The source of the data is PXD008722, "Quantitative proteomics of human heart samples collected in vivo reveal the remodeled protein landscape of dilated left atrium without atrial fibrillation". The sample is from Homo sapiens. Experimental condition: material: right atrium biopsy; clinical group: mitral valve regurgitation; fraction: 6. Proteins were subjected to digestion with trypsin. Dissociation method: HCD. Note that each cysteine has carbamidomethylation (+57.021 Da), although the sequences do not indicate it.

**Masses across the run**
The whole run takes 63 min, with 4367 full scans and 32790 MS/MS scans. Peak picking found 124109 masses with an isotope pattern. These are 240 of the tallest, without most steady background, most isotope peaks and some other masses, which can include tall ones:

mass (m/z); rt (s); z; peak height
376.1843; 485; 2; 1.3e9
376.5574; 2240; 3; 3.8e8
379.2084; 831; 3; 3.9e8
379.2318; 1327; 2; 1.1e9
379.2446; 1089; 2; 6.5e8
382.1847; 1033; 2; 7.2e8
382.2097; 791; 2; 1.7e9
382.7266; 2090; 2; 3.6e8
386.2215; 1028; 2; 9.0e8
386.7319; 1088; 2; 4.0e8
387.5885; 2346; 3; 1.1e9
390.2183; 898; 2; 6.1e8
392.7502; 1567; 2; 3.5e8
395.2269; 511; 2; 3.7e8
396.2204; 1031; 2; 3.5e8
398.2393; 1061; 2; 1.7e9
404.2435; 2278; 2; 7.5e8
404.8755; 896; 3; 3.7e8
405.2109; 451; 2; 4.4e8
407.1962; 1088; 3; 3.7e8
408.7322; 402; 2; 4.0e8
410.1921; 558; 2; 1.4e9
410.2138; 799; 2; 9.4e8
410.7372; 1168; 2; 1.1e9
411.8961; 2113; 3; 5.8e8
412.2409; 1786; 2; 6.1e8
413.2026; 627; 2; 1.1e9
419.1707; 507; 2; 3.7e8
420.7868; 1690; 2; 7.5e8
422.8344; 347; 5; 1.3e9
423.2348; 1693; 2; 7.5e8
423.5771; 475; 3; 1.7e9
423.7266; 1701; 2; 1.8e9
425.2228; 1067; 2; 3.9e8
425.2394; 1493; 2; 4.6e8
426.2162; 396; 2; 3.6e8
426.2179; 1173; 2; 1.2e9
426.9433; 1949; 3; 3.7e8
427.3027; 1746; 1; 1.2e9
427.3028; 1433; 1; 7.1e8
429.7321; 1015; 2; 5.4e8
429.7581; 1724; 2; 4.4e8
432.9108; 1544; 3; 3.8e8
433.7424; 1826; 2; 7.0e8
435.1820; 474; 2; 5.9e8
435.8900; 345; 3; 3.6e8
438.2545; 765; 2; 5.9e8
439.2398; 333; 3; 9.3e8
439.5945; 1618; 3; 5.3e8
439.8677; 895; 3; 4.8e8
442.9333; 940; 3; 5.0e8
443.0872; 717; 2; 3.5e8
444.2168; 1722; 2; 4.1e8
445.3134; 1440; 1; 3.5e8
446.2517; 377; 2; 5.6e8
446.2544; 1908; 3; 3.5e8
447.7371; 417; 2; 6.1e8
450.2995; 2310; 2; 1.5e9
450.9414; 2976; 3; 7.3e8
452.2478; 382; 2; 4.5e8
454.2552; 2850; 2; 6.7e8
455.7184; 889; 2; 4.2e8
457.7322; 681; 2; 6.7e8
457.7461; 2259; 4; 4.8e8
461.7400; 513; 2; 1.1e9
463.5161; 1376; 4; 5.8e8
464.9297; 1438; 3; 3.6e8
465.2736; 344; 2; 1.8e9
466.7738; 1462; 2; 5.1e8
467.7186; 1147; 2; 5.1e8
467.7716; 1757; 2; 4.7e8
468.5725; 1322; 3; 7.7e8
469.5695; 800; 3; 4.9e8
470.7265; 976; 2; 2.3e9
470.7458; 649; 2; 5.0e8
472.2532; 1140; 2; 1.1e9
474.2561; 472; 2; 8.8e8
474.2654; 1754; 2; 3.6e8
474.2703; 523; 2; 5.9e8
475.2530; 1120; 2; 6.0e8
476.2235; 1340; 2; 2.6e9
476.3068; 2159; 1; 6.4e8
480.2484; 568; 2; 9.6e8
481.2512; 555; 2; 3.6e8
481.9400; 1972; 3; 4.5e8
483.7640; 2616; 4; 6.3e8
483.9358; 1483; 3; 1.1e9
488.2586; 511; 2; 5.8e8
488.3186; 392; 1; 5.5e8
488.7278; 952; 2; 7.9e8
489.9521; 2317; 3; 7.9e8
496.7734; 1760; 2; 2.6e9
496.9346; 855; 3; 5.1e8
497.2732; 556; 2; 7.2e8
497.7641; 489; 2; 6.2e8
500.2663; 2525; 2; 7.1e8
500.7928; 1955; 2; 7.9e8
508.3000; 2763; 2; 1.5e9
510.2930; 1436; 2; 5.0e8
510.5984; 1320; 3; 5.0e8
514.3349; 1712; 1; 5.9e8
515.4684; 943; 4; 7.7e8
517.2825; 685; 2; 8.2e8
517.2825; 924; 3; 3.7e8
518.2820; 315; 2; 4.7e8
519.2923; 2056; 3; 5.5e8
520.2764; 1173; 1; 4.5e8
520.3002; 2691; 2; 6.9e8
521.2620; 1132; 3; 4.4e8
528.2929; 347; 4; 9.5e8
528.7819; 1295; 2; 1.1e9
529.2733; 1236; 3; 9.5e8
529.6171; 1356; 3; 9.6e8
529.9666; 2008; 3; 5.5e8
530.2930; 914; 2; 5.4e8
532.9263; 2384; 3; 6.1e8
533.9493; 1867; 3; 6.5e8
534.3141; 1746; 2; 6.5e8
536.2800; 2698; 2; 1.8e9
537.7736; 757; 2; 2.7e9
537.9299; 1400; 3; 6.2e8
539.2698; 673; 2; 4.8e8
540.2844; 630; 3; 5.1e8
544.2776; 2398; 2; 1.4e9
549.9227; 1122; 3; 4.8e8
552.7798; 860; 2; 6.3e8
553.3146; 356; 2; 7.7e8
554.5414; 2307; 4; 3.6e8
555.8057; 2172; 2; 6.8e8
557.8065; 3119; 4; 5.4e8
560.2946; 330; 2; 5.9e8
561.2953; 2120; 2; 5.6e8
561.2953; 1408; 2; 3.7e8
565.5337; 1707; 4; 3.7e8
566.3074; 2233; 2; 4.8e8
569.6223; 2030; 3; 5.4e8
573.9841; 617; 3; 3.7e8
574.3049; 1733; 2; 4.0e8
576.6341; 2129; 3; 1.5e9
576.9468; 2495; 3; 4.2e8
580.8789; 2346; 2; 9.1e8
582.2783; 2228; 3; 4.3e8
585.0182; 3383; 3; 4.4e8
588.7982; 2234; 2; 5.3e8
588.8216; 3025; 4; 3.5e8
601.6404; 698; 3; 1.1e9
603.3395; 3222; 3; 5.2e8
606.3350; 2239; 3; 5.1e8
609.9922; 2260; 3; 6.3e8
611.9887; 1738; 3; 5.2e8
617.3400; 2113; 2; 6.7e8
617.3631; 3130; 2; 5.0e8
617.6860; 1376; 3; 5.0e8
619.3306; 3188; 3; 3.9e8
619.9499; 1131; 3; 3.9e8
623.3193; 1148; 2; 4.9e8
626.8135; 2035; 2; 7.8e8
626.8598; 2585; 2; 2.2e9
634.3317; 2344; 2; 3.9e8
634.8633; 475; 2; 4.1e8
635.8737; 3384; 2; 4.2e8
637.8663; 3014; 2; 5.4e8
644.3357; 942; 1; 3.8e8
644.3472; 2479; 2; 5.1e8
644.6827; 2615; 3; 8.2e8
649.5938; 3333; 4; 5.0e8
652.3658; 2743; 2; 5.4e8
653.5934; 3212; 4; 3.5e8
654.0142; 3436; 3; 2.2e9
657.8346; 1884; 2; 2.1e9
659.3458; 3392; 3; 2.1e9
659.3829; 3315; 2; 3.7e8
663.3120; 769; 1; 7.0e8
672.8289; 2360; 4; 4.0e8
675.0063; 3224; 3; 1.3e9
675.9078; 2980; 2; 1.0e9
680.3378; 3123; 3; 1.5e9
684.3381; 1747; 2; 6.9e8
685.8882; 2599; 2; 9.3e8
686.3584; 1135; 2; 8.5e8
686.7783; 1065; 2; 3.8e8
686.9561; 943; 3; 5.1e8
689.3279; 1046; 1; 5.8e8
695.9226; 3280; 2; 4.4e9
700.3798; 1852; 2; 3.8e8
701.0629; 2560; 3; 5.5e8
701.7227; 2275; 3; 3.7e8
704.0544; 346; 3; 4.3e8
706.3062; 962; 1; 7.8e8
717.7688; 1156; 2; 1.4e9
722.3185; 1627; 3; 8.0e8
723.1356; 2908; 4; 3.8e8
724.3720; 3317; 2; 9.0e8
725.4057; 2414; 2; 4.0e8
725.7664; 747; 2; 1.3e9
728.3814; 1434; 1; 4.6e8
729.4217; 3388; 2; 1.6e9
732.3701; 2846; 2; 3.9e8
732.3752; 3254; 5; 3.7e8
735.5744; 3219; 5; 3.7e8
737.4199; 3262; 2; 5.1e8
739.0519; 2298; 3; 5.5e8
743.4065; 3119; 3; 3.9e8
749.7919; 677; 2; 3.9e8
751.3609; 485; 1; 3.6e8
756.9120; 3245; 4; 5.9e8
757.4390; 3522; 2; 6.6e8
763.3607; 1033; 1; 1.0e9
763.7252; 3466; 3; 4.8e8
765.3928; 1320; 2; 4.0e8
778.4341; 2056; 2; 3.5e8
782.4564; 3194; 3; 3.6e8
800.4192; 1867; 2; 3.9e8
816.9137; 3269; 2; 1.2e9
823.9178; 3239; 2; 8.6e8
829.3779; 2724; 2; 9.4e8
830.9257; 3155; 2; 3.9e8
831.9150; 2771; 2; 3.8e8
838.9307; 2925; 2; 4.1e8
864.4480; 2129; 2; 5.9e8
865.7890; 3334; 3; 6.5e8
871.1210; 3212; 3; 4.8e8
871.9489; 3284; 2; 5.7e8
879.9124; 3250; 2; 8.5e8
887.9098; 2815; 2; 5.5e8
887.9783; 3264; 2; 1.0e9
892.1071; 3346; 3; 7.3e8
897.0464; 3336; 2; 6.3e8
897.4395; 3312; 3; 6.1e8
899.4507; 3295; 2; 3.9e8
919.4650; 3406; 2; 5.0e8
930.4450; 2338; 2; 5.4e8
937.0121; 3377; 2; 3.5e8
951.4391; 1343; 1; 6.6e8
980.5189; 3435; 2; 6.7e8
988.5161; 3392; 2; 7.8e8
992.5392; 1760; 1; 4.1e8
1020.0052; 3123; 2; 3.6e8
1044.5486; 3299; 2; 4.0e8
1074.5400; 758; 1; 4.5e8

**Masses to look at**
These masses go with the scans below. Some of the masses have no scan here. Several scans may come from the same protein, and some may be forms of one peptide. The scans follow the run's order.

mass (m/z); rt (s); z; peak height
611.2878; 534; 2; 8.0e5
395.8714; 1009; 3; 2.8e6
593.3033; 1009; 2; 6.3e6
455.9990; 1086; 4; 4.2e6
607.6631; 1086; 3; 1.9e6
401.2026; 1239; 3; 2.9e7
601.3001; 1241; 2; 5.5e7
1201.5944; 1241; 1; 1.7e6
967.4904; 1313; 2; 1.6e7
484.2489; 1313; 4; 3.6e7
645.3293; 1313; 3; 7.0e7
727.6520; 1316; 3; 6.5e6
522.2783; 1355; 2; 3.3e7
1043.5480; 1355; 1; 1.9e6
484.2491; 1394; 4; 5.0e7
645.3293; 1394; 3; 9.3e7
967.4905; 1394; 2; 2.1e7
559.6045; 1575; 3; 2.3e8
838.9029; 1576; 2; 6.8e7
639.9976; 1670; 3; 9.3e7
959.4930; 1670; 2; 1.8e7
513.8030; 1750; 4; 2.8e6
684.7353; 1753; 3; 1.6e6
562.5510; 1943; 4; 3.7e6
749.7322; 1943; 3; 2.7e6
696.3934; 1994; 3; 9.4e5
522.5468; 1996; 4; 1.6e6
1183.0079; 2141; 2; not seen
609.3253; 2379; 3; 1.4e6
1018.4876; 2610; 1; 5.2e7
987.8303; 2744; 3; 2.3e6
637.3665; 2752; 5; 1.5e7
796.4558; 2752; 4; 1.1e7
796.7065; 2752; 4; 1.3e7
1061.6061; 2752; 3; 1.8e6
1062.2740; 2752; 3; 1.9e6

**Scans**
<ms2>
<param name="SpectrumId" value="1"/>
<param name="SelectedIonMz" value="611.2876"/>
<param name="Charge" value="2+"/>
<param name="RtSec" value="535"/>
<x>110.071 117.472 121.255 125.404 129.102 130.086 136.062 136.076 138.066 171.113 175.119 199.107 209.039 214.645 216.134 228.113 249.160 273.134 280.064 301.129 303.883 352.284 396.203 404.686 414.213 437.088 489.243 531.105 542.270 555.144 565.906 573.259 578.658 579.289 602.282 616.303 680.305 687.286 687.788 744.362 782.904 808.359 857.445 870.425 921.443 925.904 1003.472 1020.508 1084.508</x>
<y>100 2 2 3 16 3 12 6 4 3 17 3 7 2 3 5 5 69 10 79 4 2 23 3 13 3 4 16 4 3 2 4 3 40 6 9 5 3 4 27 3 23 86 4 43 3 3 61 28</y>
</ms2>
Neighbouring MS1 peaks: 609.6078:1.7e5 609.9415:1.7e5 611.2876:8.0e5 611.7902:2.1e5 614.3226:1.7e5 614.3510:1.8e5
Ions assigned: y1 175.119; y5 680.305; y6 808.359; y6^2 404.686; y7 921.443; y8 1084.508; b2 301.129; b3 414.213; b4 542.270; y5-CH4SO 616.303; y6-CH4SO 744.362; y7-CH4SO 857.445; y8-CH4SO 1020.508; b3-H2O 396.203; a2 273.134; prec-CH4SO^2 579.289; prec-H2O^2 602.282; Imm-H 110.071; Imm-Y 136.076
Candidates:
1) HYIQTM(ox)QER | secure, 99%
From: Rho guanine nucleotide exchange factor 12 (ARHGEF12, Q9NZN5)

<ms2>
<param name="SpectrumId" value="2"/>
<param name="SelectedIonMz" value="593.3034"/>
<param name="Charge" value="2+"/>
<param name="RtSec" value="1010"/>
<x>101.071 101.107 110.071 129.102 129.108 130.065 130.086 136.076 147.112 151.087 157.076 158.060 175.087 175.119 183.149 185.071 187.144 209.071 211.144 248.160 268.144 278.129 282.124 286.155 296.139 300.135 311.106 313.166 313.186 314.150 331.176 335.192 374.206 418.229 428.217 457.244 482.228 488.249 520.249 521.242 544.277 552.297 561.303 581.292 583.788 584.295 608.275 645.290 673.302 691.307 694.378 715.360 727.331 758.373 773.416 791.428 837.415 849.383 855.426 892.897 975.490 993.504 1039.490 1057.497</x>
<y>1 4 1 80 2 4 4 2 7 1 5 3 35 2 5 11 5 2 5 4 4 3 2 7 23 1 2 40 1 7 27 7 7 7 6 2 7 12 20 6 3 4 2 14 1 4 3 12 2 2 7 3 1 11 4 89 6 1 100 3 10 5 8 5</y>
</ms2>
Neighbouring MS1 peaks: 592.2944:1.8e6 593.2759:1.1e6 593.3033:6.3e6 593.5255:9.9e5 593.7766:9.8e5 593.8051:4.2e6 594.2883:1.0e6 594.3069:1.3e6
Ions assigned: y1 147.112; y2 248.160; y3 335.192; y4 482.228; y5 645.290; y6 758.373; y7 855.426; y7^2 428.217; y8 1057.497; b2 331.176; b8 1039.490; b8^2 520.249; y1-H2O 129.102; y1-NH3 130.086; y4-CH4SO 418.229; y5-CH4SO 581.292; y6-CH4SO 694.378; y7-CH4SO 791.428; y7-H2O 837.415; y8-CH4SO 993.504; b2-H2O 313.166; b2-NH3 314.150; b8-CH4SO 975.490; a1 101.107; prec-CH4SO^2 561.303; prec-H2O^2 584.295; int PL-CO 183.149; int PL 211.144; int W(ox)P 300.135; int YM(ox) 311.106; int PLY 374.206; int PLYM(ox) 521.242; int PLYM(ox)S 608.275; Imm-Y 136.076
Candidates:
1) KW(ox)PLYM(ox)STK | probable, 90%
From: Isocitrate dehydrogenase [NADP], mitochondrial (IDH2, P48735)

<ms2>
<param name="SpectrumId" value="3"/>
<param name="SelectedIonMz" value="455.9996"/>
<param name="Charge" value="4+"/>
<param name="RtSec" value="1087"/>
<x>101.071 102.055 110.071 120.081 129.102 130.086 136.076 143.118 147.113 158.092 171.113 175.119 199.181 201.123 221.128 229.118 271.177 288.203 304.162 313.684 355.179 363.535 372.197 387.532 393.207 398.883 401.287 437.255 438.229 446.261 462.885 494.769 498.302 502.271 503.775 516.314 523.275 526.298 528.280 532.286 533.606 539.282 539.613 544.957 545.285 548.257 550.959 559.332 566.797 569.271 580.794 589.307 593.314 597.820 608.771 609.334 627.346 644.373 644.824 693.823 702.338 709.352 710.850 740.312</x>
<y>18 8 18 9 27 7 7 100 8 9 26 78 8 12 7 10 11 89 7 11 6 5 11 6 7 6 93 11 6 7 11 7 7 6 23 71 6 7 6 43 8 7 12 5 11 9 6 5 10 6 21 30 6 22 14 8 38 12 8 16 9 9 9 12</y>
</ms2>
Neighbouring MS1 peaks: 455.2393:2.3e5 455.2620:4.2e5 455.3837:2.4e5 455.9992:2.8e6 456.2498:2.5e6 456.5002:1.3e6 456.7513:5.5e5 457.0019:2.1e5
Ions assigned: y1 175.119; y2 288.203; y3 401.287; y4 516.314; y5 644.373; y14^3 550.959; b2 171.113; b5 593.314; b8^2 446.261; b9^2 503.775; b10^2 532.286; b11^2 589.307; b11^3 393.207; b13^2 710.850; y1-NH3 158.092; y2-NH3 271.177; y4-H2O 498.302; y5-NH3 627.346; y5-H2O^2 313.684; b8-H2O^2 437.255; b9-H2O^2 494.769; b10-H2O^2 523.275; b11-NH3^2 580.794; b12-NH3^2 644.824; b13-NH3^2 702.338; a2 143.118; int LD-CO 201.123; int LD 229.118; Imm-Q 101.071; Imm-E 102.055; Imm-H 110.071
Candidates:
1) GLEHRGKLDGNQDLIR | secure, 99%
From: Isocitrate dehydrogenase [NADP], mitochondrial (IDH2, P48735)

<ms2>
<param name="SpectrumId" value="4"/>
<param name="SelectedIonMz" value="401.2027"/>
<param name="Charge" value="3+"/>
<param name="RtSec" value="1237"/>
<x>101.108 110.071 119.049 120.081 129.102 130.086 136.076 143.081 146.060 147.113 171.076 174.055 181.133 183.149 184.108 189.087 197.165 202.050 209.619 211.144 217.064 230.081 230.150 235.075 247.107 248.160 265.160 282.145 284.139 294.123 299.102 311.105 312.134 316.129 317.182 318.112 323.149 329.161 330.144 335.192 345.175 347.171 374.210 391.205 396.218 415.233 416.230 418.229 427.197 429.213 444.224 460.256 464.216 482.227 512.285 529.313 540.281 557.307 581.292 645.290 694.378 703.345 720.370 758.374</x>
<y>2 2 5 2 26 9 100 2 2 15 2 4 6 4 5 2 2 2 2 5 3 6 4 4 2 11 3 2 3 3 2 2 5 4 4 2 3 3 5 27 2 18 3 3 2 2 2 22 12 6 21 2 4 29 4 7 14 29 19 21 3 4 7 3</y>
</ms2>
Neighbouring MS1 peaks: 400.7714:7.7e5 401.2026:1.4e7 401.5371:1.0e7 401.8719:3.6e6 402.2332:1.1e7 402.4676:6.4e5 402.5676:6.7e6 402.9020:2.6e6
Compared with scan 2, the neutral mass is about 15.99 Da heavier. The peaks in common include scan 2's y1, y2, y3, y4, y5 and y6. Shifted by that mass: scan 2's b2 to 347.171.
Ions assigned: y1 147.113; y2 248.160; y3 335.192; y4 482.227; y5 645.290; y5^2 323.149; y6 758.374; b2 347.171; b3 444.224; b4 557.307; b5 720.370; y1-H2O 129.102; y1-NH3 130.086; y2-H2O 230.150; y3-H2O 317.182; y4-CH4SO 418.229; y4-H2O 464.216; y5-CH4SO 581.292; y6-CH4SO 694.378; b2-H2O 329.161; b2-NH3 330.144; b3-NH3 427.197; b4-NH3 540.281; b5-NH3 703.345; a1 101.108; a3 416.230; a4 529.313; int ST-H2O 171.076; int PL-CO 183.149; int ST 189.087; int PL 211.144; int M(ox)S-H2O 217.064; int M(ox)S 235.075; int YM(ox) 311.105; int W(diox)P 316.129; int W(diox)PL 429.213; Imm-Y 136.076
Candidates:
1) KW(diox)PLYM(ox)STK | probable, 90%
From: Isocitrate dehydrogenase [NADP], mitochondrial (IDH2, P48735)

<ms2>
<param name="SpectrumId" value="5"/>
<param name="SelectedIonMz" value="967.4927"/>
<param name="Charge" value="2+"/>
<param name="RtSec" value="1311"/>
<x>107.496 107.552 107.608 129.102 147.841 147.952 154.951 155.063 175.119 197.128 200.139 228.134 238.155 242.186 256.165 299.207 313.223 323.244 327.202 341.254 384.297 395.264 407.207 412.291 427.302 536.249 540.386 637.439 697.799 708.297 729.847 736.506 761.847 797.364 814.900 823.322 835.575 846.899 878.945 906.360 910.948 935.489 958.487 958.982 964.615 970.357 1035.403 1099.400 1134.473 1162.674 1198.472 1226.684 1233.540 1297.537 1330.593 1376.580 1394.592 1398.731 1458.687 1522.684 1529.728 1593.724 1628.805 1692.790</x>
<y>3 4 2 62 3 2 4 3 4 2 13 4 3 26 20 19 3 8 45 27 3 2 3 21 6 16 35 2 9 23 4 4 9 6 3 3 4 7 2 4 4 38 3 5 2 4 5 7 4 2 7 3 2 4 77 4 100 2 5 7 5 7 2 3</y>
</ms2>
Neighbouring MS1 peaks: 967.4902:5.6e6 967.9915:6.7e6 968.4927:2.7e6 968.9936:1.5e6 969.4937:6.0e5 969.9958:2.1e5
Ions assigned: y1 175.119; y3 407.207; y4 536.249; y6 708.297; y7 823.322; y8 970.357; y9 1099.400; y10 1198.472; y11 1297.537; y12 1394.592; y12^2 697.799; y13 1522.684; y13^2 761.847; y14 1593.724; y14^2 797.364; y15 1692.790; y15^2 846.899; y16^2 910.948; b2 242.186; b3 341.254; b4 412.291; b5 540.386; b6 637.439; b7 736.506; b8 835.575; b9 964.615; b11 1226.684; b13 1398.731; y8-CH4SO 906.360; y9-CH4SO 1035.403; y10-CH4SO 1134.473; y11-CH4SO 1233.540; y12-CH4SO 1330.593; y12-H2O 1376.580; y13-CH4SO 1458.687; y13-CH4SO^2 729.847; y14-CH4SO 1529.728; y15-CH4SO^2 814.900; y16-CH4SO^2 878.945; b3-H2O 323.244; b4-NH3 395.264; b11-CH4SO 1162.674; a4 384.297; prec-CH4SO^2 935.489; prec-H2O^2 958.487; prec-NH3^2 958.982; int PV 197.128; int AK 200.139; int KVA 299.207; int KVAK 427.302
Candidates:
1) IKVAKPVVEM(ox)DGDEMTR | secure, 99%
From: Isocitrate dehydrogenase [NADP], mitochondrial (IDH2, P48735)

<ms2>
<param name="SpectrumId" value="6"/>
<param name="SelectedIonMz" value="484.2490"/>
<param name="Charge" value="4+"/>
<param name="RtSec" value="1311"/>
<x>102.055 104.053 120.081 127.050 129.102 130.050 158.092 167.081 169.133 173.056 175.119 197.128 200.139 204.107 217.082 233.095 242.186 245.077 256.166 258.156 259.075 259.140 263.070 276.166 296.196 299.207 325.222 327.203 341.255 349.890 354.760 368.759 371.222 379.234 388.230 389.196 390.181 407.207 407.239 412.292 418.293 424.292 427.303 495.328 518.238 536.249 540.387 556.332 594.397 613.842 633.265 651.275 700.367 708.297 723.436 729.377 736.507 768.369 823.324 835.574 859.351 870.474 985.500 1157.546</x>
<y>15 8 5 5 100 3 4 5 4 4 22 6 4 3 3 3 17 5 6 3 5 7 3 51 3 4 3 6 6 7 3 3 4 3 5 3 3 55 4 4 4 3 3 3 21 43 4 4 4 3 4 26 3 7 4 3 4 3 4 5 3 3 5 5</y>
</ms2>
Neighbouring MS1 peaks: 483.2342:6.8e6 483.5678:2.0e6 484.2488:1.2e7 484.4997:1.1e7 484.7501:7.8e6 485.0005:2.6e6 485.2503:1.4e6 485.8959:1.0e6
The same neutral mass as scan 5, at another charge and at about the same time. Shared peaks include that scan's b5, b7, b8, y1, y3, y4, y6 and y7.
Ions assigned: y1 175.119; y2 276.166; y3 407.207; y3^2 204.107; y4 536.249; y5 651.275; y6 708.297; y7 823.324; b2 242.186; b3 341.255; b4 412.292; b5 540.387; b7 736.507; b7^2 368.759; b8 835.574; b8^2 418.293; b10^2 556.332; b10^3 371.222; b11^2 613.842; y1-NH3 158.092; y2-H2O 258.156; y2-NH3 259.140; y3-H2O 389.196; y3-NH3 390.181; y4-H2O 518.238; y5-H2O 633.265; int PV-CO 169.133; int DG 173.056; int PV 197.128; int AK 200.139; int DE-CO 217.082; int MT 233.095; int DE 245.077; int M(ox)D 263.070; int PVV 296.196; int KVA 299.207; int KPV 325.222; int KPVV 424.292; int KVAK 427.303; Imm-E 102.055; Imm-M 104.053
Candidates:
1) IKVAKPVVEM(ox)DGDEMTR | secure, 98%
From: Isocitrate dehydrogenase [NADP], mitochondrial (IDH2, P48735)

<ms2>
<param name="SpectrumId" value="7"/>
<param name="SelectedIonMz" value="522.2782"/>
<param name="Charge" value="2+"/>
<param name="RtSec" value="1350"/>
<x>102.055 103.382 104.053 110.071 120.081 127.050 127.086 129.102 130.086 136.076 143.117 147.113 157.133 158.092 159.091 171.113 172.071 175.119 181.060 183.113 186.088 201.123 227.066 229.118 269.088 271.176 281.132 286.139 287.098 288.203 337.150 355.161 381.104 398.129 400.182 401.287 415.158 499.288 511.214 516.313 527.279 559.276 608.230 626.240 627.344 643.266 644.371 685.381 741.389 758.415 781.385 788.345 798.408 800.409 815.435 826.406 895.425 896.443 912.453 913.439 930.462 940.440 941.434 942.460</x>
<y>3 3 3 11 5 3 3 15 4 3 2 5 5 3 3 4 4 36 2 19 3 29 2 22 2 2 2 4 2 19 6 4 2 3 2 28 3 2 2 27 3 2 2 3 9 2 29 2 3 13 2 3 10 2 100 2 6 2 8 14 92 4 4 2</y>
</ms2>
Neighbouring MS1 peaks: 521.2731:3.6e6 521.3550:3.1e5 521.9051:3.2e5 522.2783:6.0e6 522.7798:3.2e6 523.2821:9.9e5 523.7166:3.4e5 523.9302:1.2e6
Compared with scan 3, the neutral mass is about 777.43 Da lighter. The peaks in common include that scan's y1, y2, y3, y4 and y5.
Ions assigned: y1 175.119; y2 288.203; y3 401.287; y4 516.313; y5 644.371; y6 758.415; y7 815.435; y8 930.462; b2 229.118; b3 286.139; b4 400.182; b6 643.266; y1-NH3 158.092; y2-NH3 271.176; y4-NH3 499.288; y5-NH3 627.344; y6-NH3 741.389; y7-NH3 798.408; y8-H2O 912.453; y8-NH3 913.439; b5-NH3 511.214; b6-NH3 626.240; a2 201.123; int GN 172.071; int DGN 287.098; int DGNQ 415.158
Candidates:
1) LDGNQDLIR | secure, 99%
From: Isocitrate dehydrogenase [NADP], mitochondrial (IDH2, P48735)

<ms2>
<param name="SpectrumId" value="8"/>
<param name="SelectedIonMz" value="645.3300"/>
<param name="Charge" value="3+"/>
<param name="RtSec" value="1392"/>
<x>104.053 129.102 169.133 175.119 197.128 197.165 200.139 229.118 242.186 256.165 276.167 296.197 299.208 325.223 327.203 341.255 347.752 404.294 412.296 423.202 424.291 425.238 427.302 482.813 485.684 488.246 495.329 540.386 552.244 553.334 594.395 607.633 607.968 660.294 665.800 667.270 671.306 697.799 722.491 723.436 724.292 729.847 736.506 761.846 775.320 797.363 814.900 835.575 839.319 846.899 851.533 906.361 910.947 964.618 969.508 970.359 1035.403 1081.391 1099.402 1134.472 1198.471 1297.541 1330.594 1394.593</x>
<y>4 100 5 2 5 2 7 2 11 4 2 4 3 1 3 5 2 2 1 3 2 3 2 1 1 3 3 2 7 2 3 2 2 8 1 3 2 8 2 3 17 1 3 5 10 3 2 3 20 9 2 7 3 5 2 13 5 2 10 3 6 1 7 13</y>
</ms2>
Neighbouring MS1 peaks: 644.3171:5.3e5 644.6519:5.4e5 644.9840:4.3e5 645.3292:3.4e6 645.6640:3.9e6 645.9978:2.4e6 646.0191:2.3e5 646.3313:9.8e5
Same neutral mass as scan 6, at another charge. A modification may sit on another residue here, which would move the fragments between the two sites. The peaks in common include scan 6's b2, b3, b4, b5, b7, b8, y1 and y2.
Ions assigned: y1 175.119; y2 276.167; y3 423.202; y4 552.244; y5 667.270; y6 724.292; y7 839.319; y8 970.359; y8^2 485.684; y9 1099.402; y10 1198.471; y11 1297.541; y12 1394.593; y12^2 697.799; y13^2 761.846; y14^2 797.363; y15^2 846.899; y16^2 910.947; y16^3 607.633; b2 242.186; b3 341.255; b4 412.296; b5 540.386; b7 736.506; b8 835.575; b9 964.618; b9^2 482.813; y4-CH4SO 488.246; y6-CH4SO 660.294; y7-CH4SO 775.320; y8-CH4SO 906.361; y9-CH4SO 1035.403; y9-H2O 1081.391; y10-CH4SO 1134.472; y12-CH4SO 1330.594; y12-CH4SO^2 665.800; y13-CH4SO^2 729.847; y15-CH4SO^2 814.900; int PV-CO 169.133; int PV 197.128; int AK 200.139; int VE 229.118; int PVV 296.197; int KVA 299.208; int KPV 325.223; int KPVV 424.291; int PVVE 425.238; int KVAK 427.302; int PVVEMD 671.306; Imm-M 104.053; y16^3 M+1 607.968
Candidates:
1) IKVAKPVVEMDGDEM(ox)TR | secure, 99%
From: Isocitrate dehydrogenase [NADP], mitochondrial (IDH2, P48735)

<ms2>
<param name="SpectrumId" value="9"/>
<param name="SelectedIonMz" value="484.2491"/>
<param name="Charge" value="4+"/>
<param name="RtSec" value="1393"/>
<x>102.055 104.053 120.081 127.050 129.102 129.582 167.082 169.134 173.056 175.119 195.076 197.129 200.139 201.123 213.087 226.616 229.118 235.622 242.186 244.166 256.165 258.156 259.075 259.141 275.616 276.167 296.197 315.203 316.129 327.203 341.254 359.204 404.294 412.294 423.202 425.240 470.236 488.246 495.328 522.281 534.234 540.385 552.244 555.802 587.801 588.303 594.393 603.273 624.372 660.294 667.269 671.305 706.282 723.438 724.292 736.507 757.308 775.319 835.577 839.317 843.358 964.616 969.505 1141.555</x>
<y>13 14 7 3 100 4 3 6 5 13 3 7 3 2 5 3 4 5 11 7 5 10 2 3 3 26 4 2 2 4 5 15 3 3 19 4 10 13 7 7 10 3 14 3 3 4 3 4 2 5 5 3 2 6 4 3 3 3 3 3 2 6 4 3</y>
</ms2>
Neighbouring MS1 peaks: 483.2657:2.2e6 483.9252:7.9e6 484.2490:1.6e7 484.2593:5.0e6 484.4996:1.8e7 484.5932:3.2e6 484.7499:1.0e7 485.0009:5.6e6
Same precursor as scan 6. A modification may sit on another residue here, which would move the fragments between the two sites. Recurring here: that scan's b2, b3, b4, b5, b7, b8, y1 and y2.
Ions assigned: y1 175.119; y2 276.167; y3 423.202; y4 552.244; y5 667.269; y6 724.292; y7 839.317; b2 242.186; b3 341.254; b4 412.294; b5 540.385; b7 736.507; b8 835.577; b9 964.616; y2-H2O 258.156; y2-NH3 259.141; y2-H2O^2 129.582; y3-CH4SO 359.204; y4-CH4SO 488.246; y4-H2O 534.234; y5-CH4SO 603.273; y6-CH4SO 660.294; y6-H2O 706.282; y7-CH4SO 775.319; int PVV 296.197; int PVVE 425.240; int PVVEMD 671.305; Imm-E 102.055; Imm-M 104.053
Candidates:
1) IKVAKPVVEMDGDEM(ox)TR | secure, 98%
From: Isocitrate dehydrogenase [NADP], mitochondrial (IDH2, P48735)

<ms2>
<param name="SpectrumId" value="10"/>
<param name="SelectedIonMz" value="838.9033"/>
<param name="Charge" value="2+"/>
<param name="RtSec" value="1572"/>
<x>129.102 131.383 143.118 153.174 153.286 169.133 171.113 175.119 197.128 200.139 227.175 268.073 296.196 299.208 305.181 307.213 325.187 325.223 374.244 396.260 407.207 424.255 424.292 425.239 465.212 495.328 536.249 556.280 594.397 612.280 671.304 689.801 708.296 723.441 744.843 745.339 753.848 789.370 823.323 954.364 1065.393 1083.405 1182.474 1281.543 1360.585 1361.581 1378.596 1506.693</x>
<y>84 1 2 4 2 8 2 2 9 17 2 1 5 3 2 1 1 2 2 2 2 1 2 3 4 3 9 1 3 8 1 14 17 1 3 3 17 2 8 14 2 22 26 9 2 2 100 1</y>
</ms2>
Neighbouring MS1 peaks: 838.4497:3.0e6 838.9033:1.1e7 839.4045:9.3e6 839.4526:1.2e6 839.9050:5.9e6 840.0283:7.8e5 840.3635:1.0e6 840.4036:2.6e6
Relative to scan 6, the neutral mass is about 257.17 Da lighter. The peaks in common include that scan's y1, y3, y4, y6 and y7.
Ions assigned: y1 175.119; y3 407.207; y4 536.249; y6 708.296; y7 823.323; y8 954.364; y9 1083.405; y10 1182.474; y11 1281.543; y12 1378.596; y12^2 689.801; y13 1506.693; y13^2 753.848; y14^2 789.370; b2 171.113; b3 299.208; b4 396.260; b5 495.328; b6 594.397; b7 723.441; y9-H2O 1065.393; y12-H2O 1360.585; y12-NH3 1361.581; y13-H2O^2 744.843; y13-NH3^2 745.339; a2 143.118; int PV-CO 169.133; int PV 197.128; int AK 200.139; int PVV 296.196; int KPV 325.223; int KPVV 424.292; int PVVE 425.239; int PVVEM 556.280; int PVVEMD 671.304
Candidates:
1) VAKPVVEMDGDEMTR | secure, 99%
From: Isocitrate dehydrogenase [NADP], mitochondrial (IDH2, P48735)

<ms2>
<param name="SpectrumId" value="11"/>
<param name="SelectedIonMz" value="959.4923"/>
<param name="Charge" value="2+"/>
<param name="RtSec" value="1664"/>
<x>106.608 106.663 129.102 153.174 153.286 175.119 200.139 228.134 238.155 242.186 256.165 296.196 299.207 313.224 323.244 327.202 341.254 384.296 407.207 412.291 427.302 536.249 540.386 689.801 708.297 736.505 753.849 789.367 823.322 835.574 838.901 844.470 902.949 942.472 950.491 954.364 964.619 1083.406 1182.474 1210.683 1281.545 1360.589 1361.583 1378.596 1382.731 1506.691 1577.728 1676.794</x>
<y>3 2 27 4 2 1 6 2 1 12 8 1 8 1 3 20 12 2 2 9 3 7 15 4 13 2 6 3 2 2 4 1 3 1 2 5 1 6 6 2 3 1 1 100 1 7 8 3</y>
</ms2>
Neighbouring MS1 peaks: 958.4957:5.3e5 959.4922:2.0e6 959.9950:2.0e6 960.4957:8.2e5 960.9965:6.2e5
Against scan 6, the neutral mass is about 16.00 Da lighter. Recurring here: scan 6's b5, b7, b8, y1, y3, y4, y6 and y7.
Ions assigned: y1 175.119; y3 407.207; y4 536.249; y6 708.297; y7 823.322; y8 954.364; y9 1083.406; y10 1182.474; y11 1281.545; y12 1378.596; y12^2 689.801; y13 1506.691; y13^2 753.849; y14 1577.728; y14^2 789.367; y15 1676.794; y15^2 838.901; y16^2 902.949; b2 242.186; b3 341.254; b4 412.291; b5 540.386; b7 736.505; b8 835.574; b9 964.619; b11 1210.683; b13 1382.731; y12-H2O 1360.589; b3-H2O 323.244; a4 384.296; prec-H2O^2 950.491; int AK 200.139; int PVV 296.196; int KVA 299.207; int KVAK 427.302; y12-H2O M+1 1361.583
Candidates:
1) IKVAKPVVEMDGDEMTR | secure, 99%
From: Isocitrate dehydrogenase [NADP], mitochondrial (IDH2, P48735)

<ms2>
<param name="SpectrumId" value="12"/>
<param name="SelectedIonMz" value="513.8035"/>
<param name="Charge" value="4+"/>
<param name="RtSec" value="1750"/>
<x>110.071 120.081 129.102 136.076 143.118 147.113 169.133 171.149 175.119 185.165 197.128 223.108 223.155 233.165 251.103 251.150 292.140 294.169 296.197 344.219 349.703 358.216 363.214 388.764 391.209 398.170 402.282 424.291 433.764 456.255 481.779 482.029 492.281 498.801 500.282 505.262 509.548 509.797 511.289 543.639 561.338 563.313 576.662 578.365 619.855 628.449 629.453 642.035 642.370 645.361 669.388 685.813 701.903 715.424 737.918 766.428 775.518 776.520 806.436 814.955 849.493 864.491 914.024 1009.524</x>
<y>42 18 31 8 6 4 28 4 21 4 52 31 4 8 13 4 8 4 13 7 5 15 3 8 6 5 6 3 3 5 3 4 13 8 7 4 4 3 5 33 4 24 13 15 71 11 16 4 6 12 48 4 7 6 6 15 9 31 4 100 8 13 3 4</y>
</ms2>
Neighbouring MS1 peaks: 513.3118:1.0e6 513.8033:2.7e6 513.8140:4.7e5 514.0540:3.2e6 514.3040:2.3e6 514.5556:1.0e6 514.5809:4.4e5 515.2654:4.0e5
Ions assigned: y1 175.119; y4 500.282; y7^2 433.764; y9^2 563.313; y10^2 619.855; y11^2 669.388; y12^2 737.918; y12^3 492.281; y13^2 766.428; y13^3 511.289; y14^2 814.955; y14^3 543.639; y15^2 864.491; y15^3 576.662; y16^2 914.024; y17^3 642.035; y17^4 481.779; b4 424.291; b6 578.365; b7 715.424; b7^2 358.216; b12^2 642.370; y7-NH3 849.493; y8-NH3 1009.524; y8-NH3^2 505.262; y14-NH3^2 806.436; b6-NH3 561.338; b7-NH3^2 349.703; prec-NH3^4 509.548; int PV-CO 169.133; int PV 197.128; int PGH 292.140; int PVV 296.197; int VPGH 391.209; Imm-H 110.071; y17^4 M+1 482.029; prec-NH3^4 M+1 509.797
Candidates:
1) KPVVPGHVLVCPLRPVER | secure, 99%
From: Bis(5'-adenosyl)-triphosphatase (FHIT, P49789)

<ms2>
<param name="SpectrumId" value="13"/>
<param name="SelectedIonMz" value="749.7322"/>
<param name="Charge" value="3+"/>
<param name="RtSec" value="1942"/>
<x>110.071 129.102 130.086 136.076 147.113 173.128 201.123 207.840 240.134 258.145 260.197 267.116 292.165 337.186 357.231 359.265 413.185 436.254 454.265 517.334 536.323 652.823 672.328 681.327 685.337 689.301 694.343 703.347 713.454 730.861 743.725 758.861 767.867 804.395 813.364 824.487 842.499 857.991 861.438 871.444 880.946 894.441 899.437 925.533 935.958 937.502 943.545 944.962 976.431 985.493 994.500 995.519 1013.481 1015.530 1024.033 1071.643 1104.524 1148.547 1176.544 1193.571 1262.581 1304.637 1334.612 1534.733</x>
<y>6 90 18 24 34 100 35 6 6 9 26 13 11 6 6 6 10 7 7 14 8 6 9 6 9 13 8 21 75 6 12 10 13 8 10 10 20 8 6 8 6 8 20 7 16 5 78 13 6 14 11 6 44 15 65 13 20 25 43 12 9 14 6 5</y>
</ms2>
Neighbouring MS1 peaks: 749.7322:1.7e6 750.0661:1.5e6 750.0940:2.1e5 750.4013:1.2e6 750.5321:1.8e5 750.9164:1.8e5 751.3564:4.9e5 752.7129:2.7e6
Ions assigned: y1 147.113; y2 260.197; y3 359.265; y5 517.334; y7 713.454; y7^2 357.231; y8 842.499; y9 943.545; y10 1071.643; y10^2 536.323; y15^2 857.991; y17^2 995.519; y18^2 1024.033; b2 201.123; b3 258.145; b6 689.301; b8 899.437; b9 1013.481; b10 1176.544; b11 1304.637; b11^2 652.823; b12^2 703.347; b13 1534.733; b13^2 767.867; b16^2 894.441; b17^2 944.962; b18^2 994.500; y1-H2O 129.102; y1-NH3 130.086; y8-H2O 824.487; y9-H2O 925.533; y18-NH3^2 1015.530; b3-H2O 240.134; b12-H2O^2 694.343; b13-H2O^2 758.861; b17-H2O^2 935.958; b18-H2O^2 985.493; a2 173.128; a8 871.444; a10 1148.547; prec-H2O^3 743.725; int YK 292.165; int PVGTV 454.265; Imm-Y 136.076
Candidates:
1) SLGCDRPINYKTEPVGTVLK | secure, 99%
From: Prostaglandin reductase 3 (PTGR3, Q8N4Q0)

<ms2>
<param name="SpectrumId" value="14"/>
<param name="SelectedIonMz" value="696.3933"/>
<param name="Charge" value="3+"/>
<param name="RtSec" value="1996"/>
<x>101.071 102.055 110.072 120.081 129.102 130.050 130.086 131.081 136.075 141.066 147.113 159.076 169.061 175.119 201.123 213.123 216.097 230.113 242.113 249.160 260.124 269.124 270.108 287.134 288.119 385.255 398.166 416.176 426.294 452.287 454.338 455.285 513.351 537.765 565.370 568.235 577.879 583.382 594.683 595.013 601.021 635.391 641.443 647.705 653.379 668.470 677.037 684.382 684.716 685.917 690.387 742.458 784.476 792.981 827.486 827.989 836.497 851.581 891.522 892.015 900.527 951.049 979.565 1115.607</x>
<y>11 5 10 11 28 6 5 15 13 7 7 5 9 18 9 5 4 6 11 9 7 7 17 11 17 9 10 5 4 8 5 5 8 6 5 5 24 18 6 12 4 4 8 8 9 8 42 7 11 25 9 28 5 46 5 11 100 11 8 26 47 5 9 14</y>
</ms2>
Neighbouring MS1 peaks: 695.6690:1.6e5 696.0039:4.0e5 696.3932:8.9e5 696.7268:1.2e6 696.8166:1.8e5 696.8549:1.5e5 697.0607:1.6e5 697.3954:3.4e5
Ions assigned: y1 175.119; y3 385.255; y4 513.351; y5 641.443; y7 851.581; y7^2 426.294; y9^2 577.879; y10^2 635.391; y11^2 685.917; y12^2 742.458; y13^2 792.981; y14^2 836.497; y15^2 900.527; y16^2 951.049; y17^2 979.565; y17^3 653.379; b1 130.050; b3 288.119; b4 416.176; y13-NH3^2 784.476; y14-H2O^2 827.486; y14-NH3^2 827.989; y15-H2O^2 891.522; y15-NH3^2 892.015; b2-H2O 169.061; b3-H2O 270.108; b4-H2O 398.166; a1 102.055; a2 159.076; a3 260.124; prec-H2O^3 690.387; int QS 216.097; int TQ 230.113; int GTQ-H2O 269.124; int GTQ 287.134; Imm-Q 101.071; Imm-F 120.081
Candidates:
1) (ac)-SGTQSTITDRFPLKKPIR | secure, 99%
From: Rho guanine nucleotide exchange factor 12 (ARHGEF12, Q9NZN5)

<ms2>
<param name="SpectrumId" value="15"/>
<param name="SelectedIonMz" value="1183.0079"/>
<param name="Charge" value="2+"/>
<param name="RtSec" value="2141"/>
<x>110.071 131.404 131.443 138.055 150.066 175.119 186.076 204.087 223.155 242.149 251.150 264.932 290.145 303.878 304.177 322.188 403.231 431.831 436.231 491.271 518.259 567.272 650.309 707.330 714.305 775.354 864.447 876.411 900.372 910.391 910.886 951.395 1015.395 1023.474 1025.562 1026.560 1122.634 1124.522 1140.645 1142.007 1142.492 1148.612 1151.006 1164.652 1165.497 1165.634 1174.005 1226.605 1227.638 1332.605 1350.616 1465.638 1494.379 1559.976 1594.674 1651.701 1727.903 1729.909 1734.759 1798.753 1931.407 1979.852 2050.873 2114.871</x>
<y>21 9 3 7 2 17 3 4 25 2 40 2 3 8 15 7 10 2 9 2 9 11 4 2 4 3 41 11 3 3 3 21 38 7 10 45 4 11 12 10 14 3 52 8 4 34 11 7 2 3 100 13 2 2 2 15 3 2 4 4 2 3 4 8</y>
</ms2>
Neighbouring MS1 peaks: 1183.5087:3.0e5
Ions assigned: y1 175.119; y2 290.145; y3 403.231; y4 518.259; y6 775.354; y7 876.411; y8 1023.474; y9 1124.522; y11 1350.616; y12 1465.638; y13 1594.674; y14 1651.701; y15 1798.753; y18 2114.871; b2 251.150; b3 322.188; b4 436.231; b5 567.272; b6 714.305; b8 900.372; b9 1015.395; y11-H2O 1332.605; y18-CH4SO 2050.873; b3-H2O 304.177; b6-CH4SO 650.309; b7-CH4SO 707.330; b9-CH4SO 951.395; a2 223.155; prec-CH4SO^2 1151.006; prec-H2O^2 1174.005; Imm-H 110.071
Candidates:
1) HLANMM(ox)GEDPETFTQEDIDR | secure, 99%
From: Small ribosomal subunit protein uS9m (MRPS9, P82933)

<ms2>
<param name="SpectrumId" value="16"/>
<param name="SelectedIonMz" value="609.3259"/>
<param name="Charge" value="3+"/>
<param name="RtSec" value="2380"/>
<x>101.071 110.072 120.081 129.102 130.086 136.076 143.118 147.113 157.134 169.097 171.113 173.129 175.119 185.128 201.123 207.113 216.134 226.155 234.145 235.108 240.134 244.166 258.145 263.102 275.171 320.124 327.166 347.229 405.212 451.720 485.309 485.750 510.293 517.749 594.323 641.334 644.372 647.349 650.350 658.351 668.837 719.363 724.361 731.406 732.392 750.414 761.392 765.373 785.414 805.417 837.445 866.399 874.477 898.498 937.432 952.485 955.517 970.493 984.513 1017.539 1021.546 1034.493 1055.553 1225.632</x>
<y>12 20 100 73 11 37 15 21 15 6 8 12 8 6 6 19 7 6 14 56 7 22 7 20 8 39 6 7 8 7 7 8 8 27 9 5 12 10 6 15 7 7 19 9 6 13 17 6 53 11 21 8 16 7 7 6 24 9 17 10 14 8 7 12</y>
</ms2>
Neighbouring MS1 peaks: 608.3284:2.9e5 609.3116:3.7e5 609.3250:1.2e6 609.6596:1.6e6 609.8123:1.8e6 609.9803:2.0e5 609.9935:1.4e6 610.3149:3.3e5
Ions assigned: y1 147.113; y2 234.145; y3 347.229; y4 510.293; y5 647.349; y6 761.392; y7 874.477; y8 1021.546; y10 1225.632; b2 216.134; b7 658.351; b8 805.417; b9 952.485; y1-H2O 129.102; y1-NH3 130.086; y11-NH3^2 668.837; int ASV-H2O 240.134; int ASV 258.145; Imm-Q 101.071; Imm-H 110.072; Imm-F 120.081; Imm-Y 136.076
Candidates:
1) KSASVQGFFLNHYLSK | secure, 99%
From: Prostaglandin reductase 3 (PTGR3, Q8N4Q0)

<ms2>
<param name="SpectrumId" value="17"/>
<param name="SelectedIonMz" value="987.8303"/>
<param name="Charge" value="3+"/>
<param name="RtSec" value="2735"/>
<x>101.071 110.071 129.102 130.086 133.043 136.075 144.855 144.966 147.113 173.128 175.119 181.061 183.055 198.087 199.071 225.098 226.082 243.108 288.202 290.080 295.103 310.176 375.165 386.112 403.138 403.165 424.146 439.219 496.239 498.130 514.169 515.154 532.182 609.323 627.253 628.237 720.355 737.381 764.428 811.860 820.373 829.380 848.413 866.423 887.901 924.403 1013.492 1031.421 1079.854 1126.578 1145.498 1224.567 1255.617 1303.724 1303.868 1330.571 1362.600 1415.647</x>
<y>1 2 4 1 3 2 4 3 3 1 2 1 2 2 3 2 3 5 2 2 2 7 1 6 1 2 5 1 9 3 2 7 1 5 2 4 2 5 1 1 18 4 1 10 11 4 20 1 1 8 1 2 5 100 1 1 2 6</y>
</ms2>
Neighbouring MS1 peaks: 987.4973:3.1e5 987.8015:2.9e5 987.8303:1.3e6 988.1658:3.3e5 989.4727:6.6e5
Ions assigned: none made
Candidates: no reliable match

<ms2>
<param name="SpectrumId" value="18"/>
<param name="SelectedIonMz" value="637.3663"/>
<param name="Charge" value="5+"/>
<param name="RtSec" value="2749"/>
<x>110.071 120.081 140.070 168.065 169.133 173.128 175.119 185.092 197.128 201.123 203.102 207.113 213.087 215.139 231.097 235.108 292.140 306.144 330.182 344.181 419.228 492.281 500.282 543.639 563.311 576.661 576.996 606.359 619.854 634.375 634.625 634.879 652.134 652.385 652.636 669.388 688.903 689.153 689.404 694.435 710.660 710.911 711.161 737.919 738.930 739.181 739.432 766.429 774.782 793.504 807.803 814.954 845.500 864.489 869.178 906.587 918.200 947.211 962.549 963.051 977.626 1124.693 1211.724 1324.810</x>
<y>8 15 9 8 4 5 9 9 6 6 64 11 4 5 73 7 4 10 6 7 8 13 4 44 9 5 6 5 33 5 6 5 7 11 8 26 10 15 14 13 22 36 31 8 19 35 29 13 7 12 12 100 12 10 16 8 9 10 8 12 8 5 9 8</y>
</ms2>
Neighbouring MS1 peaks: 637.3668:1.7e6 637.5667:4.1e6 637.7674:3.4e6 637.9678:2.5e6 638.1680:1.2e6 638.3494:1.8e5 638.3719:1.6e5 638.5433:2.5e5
Relative to scan 12, this peptide measures about 1130.61 Da heavier. The peaks in common include scan 12's y11^2, y12^2, y12^3, y13^2, y14^2, y14^3, y15^2 and y15^3.
Ions assigned: y1 175.119; y4 500.282; y9^2 563.311; y10^2 619.854; y11^2 669.388; y12^2 737.919; y12^3 492.281; y13^2 766.429; y14^2 814.954; y14^3 543.639; y15^2 864.489; y15^3 576.661; y17^2 962.549; y20^3 774.782; y21^3 807.803; y22^3 845.500; y23^3 869.178; y24^3 918.200; y25^3 947.211; b2 231.097; b3 344.181; b2-H2O 213.087; a2 203.102; int PV-CO 169.133; int LS-CO 173.128; int PV 197.128; int LS 201.123; int SF-CO 207.113; int SF 235.108; int PGH 292.140; int SFA 306.144; int LSFA 419.228; Imm-H 110.071; Imm-F 120.081; y15^3 M+1 576.996; y17^2 M+1 963.051
Candidates:
1) TELSFALVNRKPVVPGHVLVCPLRPVER | secure, 99%
From: Bis(5'-adenosyl)-triphosphatase (FHIT, P49789)

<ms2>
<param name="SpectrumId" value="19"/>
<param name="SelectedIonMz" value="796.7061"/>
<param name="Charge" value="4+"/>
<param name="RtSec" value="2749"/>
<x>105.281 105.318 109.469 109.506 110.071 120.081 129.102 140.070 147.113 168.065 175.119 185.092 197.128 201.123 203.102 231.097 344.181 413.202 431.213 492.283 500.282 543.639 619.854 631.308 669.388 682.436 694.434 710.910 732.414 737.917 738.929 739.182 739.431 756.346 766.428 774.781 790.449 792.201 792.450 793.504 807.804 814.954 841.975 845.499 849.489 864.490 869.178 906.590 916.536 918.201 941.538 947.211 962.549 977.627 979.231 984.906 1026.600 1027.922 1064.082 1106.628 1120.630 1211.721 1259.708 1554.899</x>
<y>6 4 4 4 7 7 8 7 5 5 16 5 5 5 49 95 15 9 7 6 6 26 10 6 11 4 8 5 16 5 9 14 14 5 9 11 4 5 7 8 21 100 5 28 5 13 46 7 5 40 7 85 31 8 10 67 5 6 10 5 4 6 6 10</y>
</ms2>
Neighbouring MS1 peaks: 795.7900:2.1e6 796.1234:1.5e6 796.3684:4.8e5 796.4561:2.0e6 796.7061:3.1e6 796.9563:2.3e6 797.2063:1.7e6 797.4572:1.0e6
Ions assigned: y1 175.119; y4 500.282; y10^2 619.854; y11^2 669.388; y12^2 737.917; y12^3 492.283; y13^2 766.428; y14^2 814.954; y14^3 543.639; y15^2 864.490; y17^2 962.549; y18^2 1026.600; y20^3 774.781; y21^3 807.804; y22^3 845.499; y23^3 869.178; y24^3 918.201; y25^3 947.211; y26^3 984.906; y26^4 738.929; y27^3 1027.922; b2 231.097; b3 344.181; b4 431.213; b11 1259.708; b14 1554.899; y7-NH3 849.489; b4-H2O 413.202; b6-H2O 631.308; a2 203.102; prec-NH3^4 792.201; int PV 197.128; int LS 201.123; Imm-H 110.071; Imm-F 120.081; y26^4 M+1 739.182; y26^4 M+2 739.431; prec-NH3^4 M+1 792.450
Candidates:
1) TELSFALVNRKPVVPGHVLVCPLRPVER picked at isotope +1 | secure, 99%
From: Bis(5'-adenosyl)-triphosphatase (FHIT, P49789)

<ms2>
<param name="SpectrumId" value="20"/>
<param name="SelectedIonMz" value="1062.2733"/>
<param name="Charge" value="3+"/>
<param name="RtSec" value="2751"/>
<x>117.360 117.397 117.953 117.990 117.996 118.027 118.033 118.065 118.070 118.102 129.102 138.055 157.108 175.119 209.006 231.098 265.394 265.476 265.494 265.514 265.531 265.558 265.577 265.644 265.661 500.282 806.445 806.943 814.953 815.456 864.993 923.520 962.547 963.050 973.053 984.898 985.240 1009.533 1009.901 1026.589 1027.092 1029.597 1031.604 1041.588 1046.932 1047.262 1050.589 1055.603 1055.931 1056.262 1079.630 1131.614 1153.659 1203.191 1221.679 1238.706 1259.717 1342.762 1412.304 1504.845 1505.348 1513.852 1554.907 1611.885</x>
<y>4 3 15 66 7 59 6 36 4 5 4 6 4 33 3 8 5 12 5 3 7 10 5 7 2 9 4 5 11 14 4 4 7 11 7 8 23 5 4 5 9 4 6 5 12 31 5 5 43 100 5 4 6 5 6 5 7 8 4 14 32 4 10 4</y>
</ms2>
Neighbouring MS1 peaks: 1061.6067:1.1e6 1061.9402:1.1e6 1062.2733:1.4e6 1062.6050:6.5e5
Ions assigned: y1 175.119; y4 500.282; y10 1238.706; y14^2 814.953; y17^2 962.547; y18^2 1026.589; b2 231.098; b10 1131.614; b11 1259.717; b14 1554.907; b17^2 923.520; b18^2 973.053; b19^2 1029.597; b27^2 1504.845; y1-H2O 157.108; y8-NH3 1009.533; y10-NH3 1221.679; y13-H2O 1513.852; y14-NH3 1611.885; y14-NH3^2 806.445; prec-H2O^3 1055.603; prec-NH3^3 1055.931; y14-NH3^2 M+1 806.943; y14^2 M+1 815.456; y17^2 M+1 963.050; y18^2 M+1 1027.092; prec-NH3^3 M+1 1056.262; b27^2 M+1 1505.348
Candidates:
1) TELSFALVNRKPVVPGHVLVCPLRPVER picked at isotope +2 | probable, 90%
From: Bis(5'-adenosyl)-triphosphatase (FHIT, P49789)

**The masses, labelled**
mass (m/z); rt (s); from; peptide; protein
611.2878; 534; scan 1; HYIQTM(ox)QER; ARHGEF12
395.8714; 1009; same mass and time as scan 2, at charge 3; KW(ox)PLYM(ox)STK; IDH2
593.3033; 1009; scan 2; KW(ox)PLYM(ox)STK; IDH2
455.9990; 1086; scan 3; GLEHRGKLDGNQDLIR; IDH2
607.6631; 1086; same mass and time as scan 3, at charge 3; GLEHRGKLDGNQDLIR; IDH2
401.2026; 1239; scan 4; KW(diox)PLYM(ox)STK; IDH2
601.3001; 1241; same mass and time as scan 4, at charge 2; KW(diox)PLYM(ox)STK; IDH2
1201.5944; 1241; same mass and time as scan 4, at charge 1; KW(diox)PLYM(ox)STK; IDH2
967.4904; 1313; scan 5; IKVAKPVVEM(ox)DGDEMTR; IDH2
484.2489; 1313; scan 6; IKVAKPVVEM(ox)DGDEMTR; IDH2
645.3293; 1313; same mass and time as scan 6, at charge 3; IKVAKPVVEM(ox)DGDEMTR; IDH2
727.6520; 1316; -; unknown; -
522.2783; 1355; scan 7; LDGNQDLIR; IDH2
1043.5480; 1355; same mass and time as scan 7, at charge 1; LDGNQDLIR; IDH2
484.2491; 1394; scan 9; IKVAKPVVEMDGDEM(ox)TR; IDH2
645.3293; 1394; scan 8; IKVAKPVVEMDGDEM(ox)TR; IDH2
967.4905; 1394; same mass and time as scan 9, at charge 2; IKVAKPVVEMDGDEM(ox)TR; IDH2
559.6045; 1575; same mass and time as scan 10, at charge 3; VAKPVVEMDGDEMTR; IDH2
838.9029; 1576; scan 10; VAKPVVEMDGDEMTR; IDH2
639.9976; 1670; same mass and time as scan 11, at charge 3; IKVAKPVVEMDGDEMTR; IDH2
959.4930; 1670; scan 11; IKVAKPVVEMDGDEMTR; IDH2
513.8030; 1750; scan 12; KPVVPGHVLVCPLRPVER; FHIT
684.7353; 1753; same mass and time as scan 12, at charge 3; KPVVPGHVLVCPLRPVER; FHIT
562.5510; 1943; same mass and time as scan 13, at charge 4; SLGCDRPINYKTEPVGTVLK; PTGR3
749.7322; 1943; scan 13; SLGCDRPINYKTEPVGTVLK; PTGR3
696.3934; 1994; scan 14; (ac)-SGTQSTITDRFPLKKPIR; ARHGEF12
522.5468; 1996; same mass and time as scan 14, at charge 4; (ac)-SGTQSTITDRFPLKKPIR; ARHGEF12
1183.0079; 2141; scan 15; HLANMM(ox)GEDPETFTQEDIDR; MRPS9
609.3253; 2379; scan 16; KSASVQGFFLNHYLSK; PTGR3
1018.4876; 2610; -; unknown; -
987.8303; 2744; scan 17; unknown; -
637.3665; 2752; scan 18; TELSFALVNRKPVVPGHVLVCPLRPVER; FHIT
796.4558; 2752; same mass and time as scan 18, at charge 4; TELSFALVNRKPVVPGHVLVCPLRPVER; FHIT
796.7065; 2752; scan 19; TELSFALVNRKPVVPGHVLVCPLRPVER picked at isotope +1; FHIT
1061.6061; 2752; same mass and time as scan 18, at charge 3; TELSFALVNRKPVVPGHVLVCPLRPVER; FHIT
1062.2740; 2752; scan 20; TELSFALVNRKPVVPGHVLVCPLRPVER picked at isotope +2; FHIT

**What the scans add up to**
- Scans 1 and 14: 2 peptides of Rho guanine nucleotide exchange factor 12 (ARHGEF12, Q9NZN5). These scans cover residues 2-19 and 463-471 of its 1544 residues.
- Scans 2, 3, 4, 5, 6, 7, 8, 9, 10 and 11: 5 peptides of Isocitrate dehydrogenase [NADP], mitochondrial (IDH2, P48735). These scans cover residues 44-60, 243-251 and 378-393 of its 452 residues.
- Scans 12, 18, 19 and 20: 2 peptides of Bis(5'-adenosyl)-triphosphatase (FHIT, P49789). These scans cover residues 19-46 of its 147 residues.
- Scans 13 and 16: 2 peptides of Prostaglandin reductase 3 (PTGR3, Q8N4Q0). These scans cover residues 215-234 and 296-311 of its 377 residues.